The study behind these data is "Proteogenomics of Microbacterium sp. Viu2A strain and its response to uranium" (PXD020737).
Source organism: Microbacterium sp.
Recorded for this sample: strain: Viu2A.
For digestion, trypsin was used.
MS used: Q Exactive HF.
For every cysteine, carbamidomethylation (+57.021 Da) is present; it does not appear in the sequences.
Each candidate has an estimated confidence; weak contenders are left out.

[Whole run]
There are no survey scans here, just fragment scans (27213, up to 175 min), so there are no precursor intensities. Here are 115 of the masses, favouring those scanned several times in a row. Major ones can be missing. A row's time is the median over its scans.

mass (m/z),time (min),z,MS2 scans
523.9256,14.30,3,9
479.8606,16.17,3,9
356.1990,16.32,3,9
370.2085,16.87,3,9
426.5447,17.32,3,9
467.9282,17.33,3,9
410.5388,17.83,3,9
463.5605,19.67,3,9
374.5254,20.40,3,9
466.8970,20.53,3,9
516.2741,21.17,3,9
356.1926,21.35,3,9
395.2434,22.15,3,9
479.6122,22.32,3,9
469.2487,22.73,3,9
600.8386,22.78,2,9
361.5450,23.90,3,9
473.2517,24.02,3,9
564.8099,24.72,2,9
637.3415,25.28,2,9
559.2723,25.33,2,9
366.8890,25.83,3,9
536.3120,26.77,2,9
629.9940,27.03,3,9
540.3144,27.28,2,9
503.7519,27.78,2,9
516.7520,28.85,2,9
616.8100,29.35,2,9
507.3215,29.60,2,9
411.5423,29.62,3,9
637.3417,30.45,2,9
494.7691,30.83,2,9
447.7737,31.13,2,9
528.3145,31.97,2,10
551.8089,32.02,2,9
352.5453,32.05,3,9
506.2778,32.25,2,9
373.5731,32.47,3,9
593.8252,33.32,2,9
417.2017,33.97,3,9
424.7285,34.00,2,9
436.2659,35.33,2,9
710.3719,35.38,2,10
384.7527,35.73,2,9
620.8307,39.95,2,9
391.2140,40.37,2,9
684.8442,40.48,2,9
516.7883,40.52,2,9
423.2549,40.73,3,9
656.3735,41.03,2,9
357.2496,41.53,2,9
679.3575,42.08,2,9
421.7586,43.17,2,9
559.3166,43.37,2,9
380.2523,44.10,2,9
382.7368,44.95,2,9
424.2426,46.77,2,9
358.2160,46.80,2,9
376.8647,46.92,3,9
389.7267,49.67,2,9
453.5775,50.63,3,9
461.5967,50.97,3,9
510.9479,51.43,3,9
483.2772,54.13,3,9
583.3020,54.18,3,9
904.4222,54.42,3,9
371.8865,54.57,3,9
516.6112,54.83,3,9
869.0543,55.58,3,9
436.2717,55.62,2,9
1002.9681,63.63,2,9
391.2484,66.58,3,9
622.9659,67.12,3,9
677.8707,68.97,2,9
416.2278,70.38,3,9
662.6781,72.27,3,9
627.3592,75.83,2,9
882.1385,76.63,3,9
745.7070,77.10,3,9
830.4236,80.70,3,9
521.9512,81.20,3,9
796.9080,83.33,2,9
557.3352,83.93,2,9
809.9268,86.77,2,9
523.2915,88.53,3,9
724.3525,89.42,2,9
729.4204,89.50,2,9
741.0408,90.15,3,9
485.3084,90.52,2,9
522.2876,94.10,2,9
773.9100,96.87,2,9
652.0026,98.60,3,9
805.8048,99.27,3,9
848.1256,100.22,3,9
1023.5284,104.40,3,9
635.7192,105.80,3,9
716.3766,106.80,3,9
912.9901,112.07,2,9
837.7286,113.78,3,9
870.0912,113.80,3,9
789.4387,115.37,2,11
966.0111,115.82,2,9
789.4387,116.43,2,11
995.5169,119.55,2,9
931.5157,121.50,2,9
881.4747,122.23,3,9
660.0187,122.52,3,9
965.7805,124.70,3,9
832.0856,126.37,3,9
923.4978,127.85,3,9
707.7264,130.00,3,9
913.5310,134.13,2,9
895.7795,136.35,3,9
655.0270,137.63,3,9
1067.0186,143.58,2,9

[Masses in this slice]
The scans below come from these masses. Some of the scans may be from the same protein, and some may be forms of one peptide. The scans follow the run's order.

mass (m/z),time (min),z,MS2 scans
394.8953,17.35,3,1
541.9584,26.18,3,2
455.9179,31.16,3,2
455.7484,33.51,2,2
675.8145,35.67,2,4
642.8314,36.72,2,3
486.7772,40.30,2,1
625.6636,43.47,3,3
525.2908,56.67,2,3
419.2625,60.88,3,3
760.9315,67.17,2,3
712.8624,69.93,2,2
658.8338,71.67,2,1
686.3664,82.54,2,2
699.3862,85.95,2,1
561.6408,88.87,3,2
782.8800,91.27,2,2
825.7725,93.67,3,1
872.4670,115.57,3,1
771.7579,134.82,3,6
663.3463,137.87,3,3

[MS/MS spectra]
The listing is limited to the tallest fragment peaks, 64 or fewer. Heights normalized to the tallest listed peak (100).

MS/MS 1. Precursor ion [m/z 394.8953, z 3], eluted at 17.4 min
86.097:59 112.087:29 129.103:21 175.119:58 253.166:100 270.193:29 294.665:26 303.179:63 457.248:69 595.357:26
Fragment ions:
253.17 → b2-NH3
457.25 → y9²⁺
303.18 → y2
86.10 → immonium L/I
175.12 → y1
112.09 → immonium R-NH3
270.19 → b2
Rank 1: RLPAQLSGGQR
P(correct): 0.90
From: a variant or close relative of ABC transporter ATP-binding protein (NMQ05_11845, A0ACD4B2I8, Microbacterium maritypicum)

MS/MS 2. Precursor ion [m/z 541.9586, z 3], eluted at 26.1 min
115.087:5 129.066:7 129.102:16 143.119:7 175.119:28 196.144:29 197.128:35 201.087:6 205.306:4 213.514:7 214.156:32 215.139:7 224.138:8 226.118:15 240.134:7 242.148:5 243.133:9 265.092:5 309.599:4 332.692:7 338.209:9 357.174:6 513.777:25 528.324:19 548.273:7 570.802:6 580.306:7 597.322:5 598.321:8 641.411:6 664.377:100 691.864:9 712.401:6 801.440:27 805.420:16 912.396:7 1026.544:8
Fragment ions:
664.38 → y5
214.16 → a2
175.12 → y1
801.44 → y6
513.78 → y8²⁺
805.42 → b7-H2O
226.12 → internal PQ
243.13 → internal LE
691.86 → y11²⁺
338.21 → b3-NH3
598.32 → b5
224.14 → b2-H2O
1026.54 → y8
215.14 → internal LE-CO
332.69 → y5²⁺
580.31 → b5-H2O
570.80 → y9²⁺
357.17 → internal LEN
242.15 → b2
Rank 1: QILENPQHPYTKR
P(correct): 0.99
From: ABC transporter ATP-binding protein (NMQ05_11845, A0ACD4B2I8, Microbacterium maritypicum)

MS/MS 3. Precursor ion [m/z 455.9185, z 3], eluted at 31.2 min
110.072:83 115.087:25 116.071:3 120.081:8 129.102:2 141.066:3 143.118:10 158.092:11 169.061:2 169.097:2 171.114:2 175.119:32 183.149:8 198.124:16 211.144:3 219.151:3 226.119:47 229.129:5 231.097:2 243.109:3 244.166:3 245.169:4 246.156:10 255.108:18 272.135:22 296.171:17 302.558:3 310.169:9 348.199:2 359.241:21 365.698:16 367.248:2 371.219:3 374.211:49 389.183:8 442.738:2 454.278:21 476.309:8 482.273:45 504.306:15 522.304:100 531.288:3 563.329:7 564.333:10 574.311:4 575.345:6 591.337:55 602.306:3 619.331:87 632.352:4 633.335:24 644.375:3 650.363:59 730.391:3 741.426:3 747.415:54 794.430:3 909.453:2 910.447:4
Fragment ions:
619.33 → b5
110.07 → immonium H
650.36 → y6
591.34 → a5
747.42 → y7
374.21 → y7²⁺
482.27 → internal RDPL
175.12 → y1
633.34 → y6-NH3
272.14 → internal RD
365.70 → y7-NH3²⁺
158.09 → y1-NH3
143.12 → internal AV-CO
246.16 → y2
310.17 → b5²⁺
120.08 → immonium F
183.15 → internal PL-CO
563.33 → y5
229.13 → y2-NH3
632.35 → y6-H2O
730.39 → y7-NH3
211.14 → internal PL
602.31 → b5-NH3
171.11 → internal AV
Rank 1: HRDPLPSAVFAR
P(correct): 0.60
Competing matches: HRDPLSPAVFAR [0.15]
The order of two neighbouring residues is in doubt.

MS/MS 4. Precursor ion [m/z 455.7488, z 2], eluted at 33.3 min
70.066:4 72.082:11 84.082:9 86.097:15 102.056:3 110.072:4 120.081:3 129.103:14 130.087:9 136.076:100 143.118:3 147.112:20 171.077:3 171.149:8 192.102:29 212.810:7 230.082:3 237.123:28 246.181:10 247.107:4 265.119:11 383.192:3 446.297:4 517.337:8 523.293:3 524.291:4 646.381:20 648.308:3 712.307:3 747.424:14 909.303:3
Fragment ions:
136.08 → immonium Y
237.12 → a2
646.38 → y6
147.11 → y1
86.10 → immonium L/I
747.42 → y7
129.10 → y1-H2O
72.08 → immonium V
265.12 → b2
246.18 → y2
130.09 → y1-NH3
84.08 → immonium K-NH3
517.34 → y5
247.11 → b2-H2O
446.30 → y4
102.06 → immonium E
Rank 1: YTEASLVK
P(correct): 0.99
From: DNA topoisomerase 1 (topA_1, A0A4Y4B4J7, Microbacterium maritypicum)

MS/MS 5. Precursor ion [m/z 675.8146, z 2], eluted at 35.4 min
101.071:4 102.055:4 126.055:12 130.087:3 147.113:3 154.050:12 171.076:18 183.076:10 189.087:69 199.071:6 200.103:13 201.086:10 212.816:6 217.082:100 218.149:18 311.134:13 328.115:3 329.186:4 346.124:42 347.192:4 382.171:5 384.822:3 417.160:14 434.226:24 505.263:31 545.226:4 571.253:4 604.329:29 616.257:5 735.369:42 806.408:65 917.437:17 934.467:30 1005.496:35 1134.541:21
Fragment ions:
217.08 → b2
189.09 → a2
806.41 → y8
735.37 → y7
346.12 → b3
1005.50 → y10
505.26 → y5
934.47 → y9
604.33 → y6
434.23 → y4
1134.54 → y11
218.15 → y2
917.44 → y9-NH3
417.16 → b4
200.10 → internal AQ
201.09 → internal EA
183.08 → internal EA-H2O
199.07 → b2-H2O
616.26 → b6
101.07 → immonium Q
545.23 → b5
329.19 → y3-H2O
347.19 → y3
102.06 → immonium E
328.12 → b3-H2O
130.09 → y1-NH3
147.11 → y1
Rank 1: SEEAQAMVASEAK
P(correct): 0.99
From: 30S ribosomal protein S6 (rpsF, A0ACD4B662, Microbacterium maritypicum)

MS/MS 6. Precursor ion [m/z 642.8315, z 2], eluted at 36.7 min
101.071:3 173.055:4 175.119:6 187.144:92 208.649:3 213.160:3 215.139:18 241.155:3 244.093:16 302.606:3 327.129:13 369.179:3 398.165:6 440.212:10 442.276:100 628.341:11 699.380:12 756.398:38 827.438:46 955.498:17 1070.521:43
Fragment ions:
442.28 → y4
187.14 → a2
827.44 → y9
1070.52 → y12
756.40 → y8
215.14 → b2
955.50 → y11
244.09 → internal DGA
699.38 → y7
628.34 → y6
440.21 → b5-H2O
175.12 → y1
173.06 → internal DG
369.18 → b4-H2O
Rank 1: TIDGAAGAADPAVR
P(correct): 0.99
From: Leucine--tRNA ligase (leuS, A0A4Y4B777, Microbacterium maritypicum)

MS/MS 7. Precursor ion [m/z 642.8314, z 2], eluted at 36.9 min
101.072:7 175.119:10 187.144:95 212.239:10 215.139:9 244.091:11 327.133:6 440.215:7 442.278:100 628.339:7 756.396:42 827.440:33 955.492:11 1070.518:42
The same precursor as scan 6 and at about the same time. Recurring here: scan 6's b2, y1, y4, y6, y8, y9, y11 and y12.
Fragment ions:
442.28 → y4
187.14 → a2
1070.52 → y12
756.40 → y8
827.44 → y9
244.09 → internal DGA
955.49 → y11
175.12 → y1
215.14 → b2
628.34 → y6
440.22 → b5-H2O
Rank 1: TIDGAAGAADPAVR
P(correct): 0.99
From: Leucine--tRNA ligase (leuS, A0A4Y4B777, Microbacterium maritypicum)

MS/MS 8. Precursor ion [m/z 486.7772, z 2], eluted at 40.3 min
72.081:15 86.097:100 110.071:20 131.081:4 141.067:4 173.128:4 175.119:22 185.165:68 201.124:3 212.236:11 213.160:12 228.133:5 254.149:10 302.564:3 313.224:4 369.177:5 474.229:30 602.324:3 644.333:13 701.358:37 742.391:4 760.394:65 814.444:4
Fragment ions:
86.10 → immonium L/I
185.17 → a2
760.39 → y7
175.12 → y1
72.08 → immonium V
213.16 → b2
742.39 → y7-H2O
602.32 → y5
Rank 1: LVGTDALQR
P(correct): 0.90
From: DUF885 domain-containing protein (MLI01_18650, A0A4Y4B987, Microbacterium maritypicum)

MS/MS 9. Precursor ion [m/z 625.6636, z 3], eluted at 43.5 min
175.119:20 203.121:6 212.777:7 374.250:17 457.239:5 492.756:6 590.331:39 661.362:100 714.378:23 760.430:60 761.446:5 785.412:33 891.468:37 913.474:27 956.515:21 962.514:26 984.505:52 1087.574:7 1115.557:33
Fragment ions:
661.36 → y6
760.43 → y7
984.51 → b9
590.33 → y5
891.47 → y8
785.41 → b7
1115.56 → b10
913.47 → b8
962.51 → y9
714.38 → b6
956.52 → a9
175.12 → y1
374.25 → y3
492.76 → b9²⁺
457.24 → b8²⁺
Rank 1: VLRSEEAQAMVASEAKR
P(correct): 0.99
From: 30S ribosomal protein S6 (rpsF, A0ACD4B662, Microbacterium maritypicum)

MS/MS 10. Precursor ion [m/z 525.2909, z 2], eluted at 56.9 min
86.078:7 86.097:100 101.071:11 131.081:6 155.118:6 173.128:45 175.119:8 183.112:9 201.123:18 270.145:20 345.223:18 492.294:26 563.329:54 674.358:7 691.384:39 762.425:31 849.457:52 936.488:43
Fragment ions:
86.10 → immonium L/I
563.33 → y5
849.46 → y8
173.13 → a2
936.49 → y9
691.38 → y6
762.43 → y7
492.29 → y4
270.15 → b3-H2O
201.12 → b2
345.22 → y3
101.07 → immonium Q
183.11 → b2-H2O
175.12 → y1
674.36 → y6-NH3
Rank 1: LSSAQAFGLR
P(correct): 0.99
From: ABC transporter ATP-binding protein (NMQ05_11845, A0ACD4B2I8, Microbacterium maritypicum)

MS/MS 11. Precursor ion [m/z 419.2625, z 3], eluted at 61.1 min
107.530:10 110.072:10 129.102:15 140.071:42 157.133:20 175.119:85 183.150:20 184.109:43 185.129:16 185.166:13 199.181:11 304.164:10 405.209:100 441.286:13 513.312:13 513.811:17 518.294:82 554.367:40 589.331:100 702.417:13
Fragment ions:
405.21 → y3
589.33 → y5
175.12 → y1
518.29 → y4
554.37 → b5
157.13 → internal LA-CO
185.13 → internal LA
441.29 → internal KQLA
702.42 → y6
304.16 → y2
Rank 1: LKQLALALTER
P(correct): 0.99
From: Putative phenylacetic acid degradation protein PaaN (MLI01_12710, A0A4Y4B432, Microbacterium maritypicum)

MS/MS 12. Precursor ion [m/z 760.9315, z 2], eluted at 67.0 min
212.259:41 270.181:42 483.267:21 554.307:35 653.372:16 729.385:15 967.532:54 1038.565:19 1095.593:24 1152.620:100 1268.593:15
Fragment ions:
1152.62 → y14
967.53 → y11
270.18 → b3
554.31 → y6
1095.59 → y13
483.27 → y5
1038.57 → y12
653.37 → y7
Rank 1: LGVVGGAGGSLVAPGGPR
P(correct): 0.90
From: NAD(P)H-binding protein (PWF71_12820, A0AAJ5V9B4, Microbacterium maritypicum)

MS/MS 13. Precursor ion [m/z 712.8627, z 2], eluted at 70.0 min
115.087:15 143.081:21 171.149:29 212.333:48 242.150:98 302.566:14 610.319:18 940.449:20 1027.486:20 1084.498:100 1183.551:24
Fragment ions:
1084.50 → y11
242.15 → b3
1183.55 → y12
143.08 → b2
1027.49 → y10
940.45 → y9
610.32 → y6
115.09 → a2
Rank 1: AAVVGSGSWGTTFGK
P(correct): 0.90
From: Glycerol-3-phosphate dehydrogenase [NAD(P)+] (gpsA, A0AAJ5SL08, Microbacterium maritypicum)

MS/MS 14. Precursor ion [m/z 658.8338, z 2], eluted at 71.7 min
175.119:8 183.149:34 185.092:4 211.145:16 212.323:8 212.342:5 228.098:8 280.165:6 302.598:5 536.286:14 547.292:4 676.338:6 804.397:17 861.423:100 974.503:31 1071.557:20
Fragment ions:
861.42 → y8
183.15 → internal PL-CO
974.50 → y9
1071.56 → y10
804.40 → y7
211.15 → internal PL
536.29 → y10²⁺
228.10 → b3-H2O
175.12 → y1
676.34 → y5
185.09 → internal SP
547.29 → y4
Rank 1: GTSPLGGAESWVR
P(correct): 0.99
From: Leucine--tRNA ligase (leuS, A0A4Y4B777, Microbacterium maritypicum)

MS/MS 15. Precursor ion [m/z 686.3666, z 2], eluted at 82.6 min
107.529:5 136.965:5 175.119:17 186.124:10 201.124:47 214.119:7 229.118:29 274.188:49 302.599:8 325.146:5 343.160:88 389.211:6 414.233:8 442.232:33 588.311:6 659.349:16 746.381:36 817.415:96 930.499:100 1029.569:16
Fragment ions:
930.50 → y9
817.42 → y8
343.16 → b3
274.19 → y2
201.12 → a2
746.38 → y7
442.23 → b4
229.12 → b2
175.12 → y1
1029.57 → y10
659.35 → y6
186.12 → internal NV-CO
414.23 → a4
214.12 → internal NV
588.31 → y5
389.21 → y3
325.15 → b3-H2O
Rank 1: DLNVIASAAQDVR
P(correct): 0.99
From: DUF885 domain-containing protein (MLI01_18650, A0A4Y4B987, Microbacterium maritypicum)

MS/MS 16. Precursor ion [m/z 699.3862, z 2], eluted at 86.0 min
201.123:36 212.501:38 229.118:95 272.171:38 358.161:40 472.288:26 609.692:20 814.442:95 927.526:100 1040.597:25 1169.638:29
Fragment ions:
927.53 → y8
229.12 → b2
814.44 → y7
358.16 → b3
272.17 → y2
201.12 → a2
1169.64 → y10
472.29 → y4
1040.60 → y9
Rank 1: VEELLDQVSLPR
P(correct): 0.99
From: ABC transporter ATP-binding protein (NMQ05_11845, A0ACD4B2I8, Microbacterium maritypicum)

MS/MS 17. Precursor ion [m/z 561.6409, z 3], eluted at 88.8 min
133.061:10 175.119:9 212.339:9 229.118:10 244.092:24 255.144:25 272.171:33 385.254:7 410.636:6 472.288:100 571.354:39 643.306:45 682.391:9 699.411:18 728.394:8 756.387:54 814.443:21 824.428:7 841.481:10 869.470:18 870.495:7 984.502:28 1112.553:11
Against scan 16, the neutral mass is about 285.14 Da heavier. Shared peaks include scan 16's y2, y4 and y7. Shifted by that mass: that scan's b3 to 643.31 (b5 here).
Fragment ions:
472.29 → y4
756.39 → b6
643.31 → b5
571.35 → y5
272.17 → y2
984.50 → b8
255.14 → y2-NH3
244.09 → internal DQ
814.44 → y7
699.41 → y6
869.47 → b7
1112.55 → b9
229.12 → internal VE
841.48 → a7
175.12 → y1
682.39 → y6-NH3
728.39 → a6
385.25 → y3
Rank 1: ERVEELLDQVSLPR
P(correct): 0.99
From: ABC transporter ATP-binding protein (NMQ05_11845, A0ACD4B2I8, Microbacterium maritypicum)

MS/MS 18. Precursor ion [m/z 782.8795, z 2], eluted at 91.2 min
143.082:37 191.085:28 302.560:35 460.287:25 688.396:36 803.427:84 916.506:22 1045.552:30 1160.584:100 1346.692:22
Fragment ions:
1160.58 → y10
803.43 → y7
688.40 → y6
1045.55 → y9
191.09 → a2
460.29 → y4
1346.69 → y12
916.51 → y8
Rank 1: SMSVDEIDLDTALR
P(correct): 0.99
From: DNA topoisomerase 1 (topA_1, A0A4Y4B4J7, Microbacterium maritypicum)

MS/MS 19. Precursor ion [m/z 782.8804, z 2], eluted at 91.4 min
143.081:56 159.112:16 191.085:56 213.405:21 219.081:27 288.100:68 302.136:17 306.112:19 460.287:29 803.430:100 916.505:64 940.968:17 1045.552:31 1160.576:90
The same precursor as scan 18 and at about the same time. Shared peaks include that scan's y4, y7, y8, y9 and y10.
Fragment ions:
803.43 → y7
1160.58 → y10
288.10 → b3-H2O
916.51 → y8
191.09 → a2
1045.55 → y9
460.29 → y4
219.08 → b2
306.11 → b3
302.14 → internal SVD
Rank 1: SMSVDEIDLDTALR
P(correct): 0.99
From: DNA topoisomerase 1 (topA_1, A0A4Y4B4J7, Microbacterium maritypicum)

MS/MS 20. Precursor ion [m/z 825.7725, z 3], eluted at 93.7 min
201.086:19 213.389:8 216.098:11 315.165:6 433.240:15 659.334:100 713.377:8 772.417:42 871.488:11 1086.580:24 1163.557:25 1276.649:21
Fragment ions:
659.33 → y6
772.42 → y7
1163.56 → b11
1086.58 → y10
1276.65 → b12
201.09 → b2
433.24 → y4
216.10 → internal SQ
871.49 → y8
315.17 → internal KDA
Rank 1: EALSYAVDKDALISQVLPEGTQK
P(correct): 0.90
From: ABC transporter substrate-binding protein (NMQ05_03915, A0ACD4B8U1, Microbacterium maritypicum)

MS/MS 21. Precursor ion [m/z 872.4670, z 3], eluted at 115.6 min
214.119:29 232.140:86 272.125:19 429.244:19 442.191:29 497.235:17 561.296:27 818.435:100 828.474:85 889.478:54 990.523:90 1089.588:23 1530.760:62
Fragment ions:
818.44 → y8
990.52 → y10
232.14 → y2
1530.76 → y16
889.48 → y9
214.12 → internal VN
442.19 → internal PGTGE
561.30 → y5
1089.59 → y11
272.13 → b3-H2O
Rank 1: STTATAIVNLLPGTGEVTAGSITLDGR
P(correct): 0.90
From: ABC transporter ATP-binding protein (NMQ05_11845, A0ACD4B2I8, Microbacterium maritypicum)

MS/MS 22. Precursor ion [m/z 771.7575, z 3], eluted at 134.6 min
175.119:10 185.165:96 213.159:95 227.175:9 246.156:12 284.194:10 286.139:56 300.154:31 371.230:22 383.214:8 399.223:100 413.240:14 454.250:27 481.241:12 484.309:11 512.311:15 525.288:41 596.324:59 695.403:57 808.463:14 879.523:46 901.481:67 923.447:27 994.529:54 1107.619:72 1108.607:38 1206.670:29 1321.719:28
Fragment ions: none made
Rank 1: unidentified

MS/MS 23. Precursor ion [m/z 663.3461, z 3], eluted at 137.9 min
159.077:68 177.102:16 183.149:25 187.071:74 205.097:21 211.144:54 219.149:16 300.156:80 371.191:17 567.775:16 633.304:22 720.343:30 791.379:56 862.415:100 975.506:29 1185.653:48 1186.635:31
Fragment ions:
862.42 → y8
300.16 → b3
187.07 → b2
159.08 → a2
791.38 → y7
211.14 → internal PL
1185.65 → y11
720.34 → y6
975.51 → y9
183.15 → internal PL-CO
633.30 → y5
205.10 → internal GF
371.19 → b4
177.10 → internal GF-CO
Rank 1: DALAGFVEPLIAASEEEVK
P(correct): 0.99
From: Fructose-bisphosphate aldolase (fbaA, A0AAD3X654, Microbacterium maritypicum)

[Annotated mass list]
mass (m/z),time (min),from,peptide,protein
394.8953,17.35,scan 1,RLPAQLSGGQR,a variant or close relative of ABC transporter ATP-binding protein (A0ACD4B2I8)
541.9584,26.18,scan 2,QILENPQHPYTKR,ABC transporter ATP-binding protein (A0ACD4B2I8)
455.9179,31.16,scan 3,HRDPLPSAVFAR (uncertain),-
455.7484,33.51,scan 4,YTEASLVK,DNA topoisomerase 1 (A0A4Y4B4J7)
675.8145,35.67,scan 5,SEEAQAMVASEAK,rpsF
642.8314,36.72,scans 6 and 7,TIDGAAGAADPAVR,leuS
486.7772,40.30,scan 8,LVGTDALQR,DUF885 domain-containing protein (A0A4Y4B987)
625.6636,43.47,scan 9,VLRSEEAQAMVASEAKR,rpsF
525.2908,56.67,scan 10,LSSAQAFGLR,ABC transporter ATP-binding protein (A0ACD4B2I8)
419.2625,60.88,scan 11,LKQLALALTER,Putative phenylacetic acid degradation protein PaaN (A0A4Y4B432)
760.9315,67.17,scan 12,LGVVGGAGGSLVAPGGPR,NAD(P)H-binding protein (A0AAJ5V9B4)
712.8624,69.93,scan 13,AAVVGSGSWGTTFGK,gpsA
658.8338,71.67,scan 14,GTSPLGGAESWVR,leuS
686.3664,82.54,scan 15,DLNVIASAAQDVR,DUF885 domain-containing protein (A0A4Y4B987)
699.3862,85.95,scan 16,VEELLDQVSLPR,ABC transporter ATP-binding protein (A0ACD4B2I8)
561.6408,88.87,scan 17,ERVEELLDQVSLPR,ABC transporter ATP-binding protein (A0ACD4B2I8)
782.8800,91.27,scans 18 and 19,SMSVDEIDLDTALR,DNA topoisomerase 1 (A0A4Y4B4J7)
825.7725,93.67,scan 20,EALSYAVDKDALISQVLPEGTQK,ABC transporter substrate-binding protein (A0ACD4B8U1)
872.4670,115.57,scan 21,STTATAIVNLLPGTGEVTAGSITLDGR,ABC transporter ATP-binding protein (A0ACD4B2I8)
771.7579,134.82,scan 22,unlabelled,-
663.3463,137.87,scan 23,DALAGFVEPLIAASEEEVK,fbaA

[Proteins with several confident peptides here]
- Scans 1, 2, 10, 16, 17 and 21: 6 peptides of ABC transporter ATP-binding protein (NMQ05_11845, A0ACD4B2I8, Microbacterium maritypicum) or of its close relatives.
- Scans 4, 18 and 19: 2 peptides of DNA topoisomerase 1 (topA_1, A0A4Y4B4J7, Microbacterium maritypicum). These scans cover residues 491-498 and 737-750 of its 953 residues.
- Scans 5 and 9: 2 peptides of 30S ribosomal protein S6 (rpsF, A0ACD4B662, Microbacterium maritypicum). These scans cover residues 91-107 of its 122 residues.
- Scans 6, 7 and 14: 2 peptides of Leucine--tRNA ligase (leuS, A0A4Y4B777, Microbacterium maritypicum). These scans cover residues 513-525 and 740-753 of its 863 residues.
- Scans 8 and 15: 2 peptides of DUF885 domain-containing protein (MLI01_18650, A0A4Y4B987, Microbacterium maritypicum). These scans cover residues 100-112 and 298-306 of its 558 residues.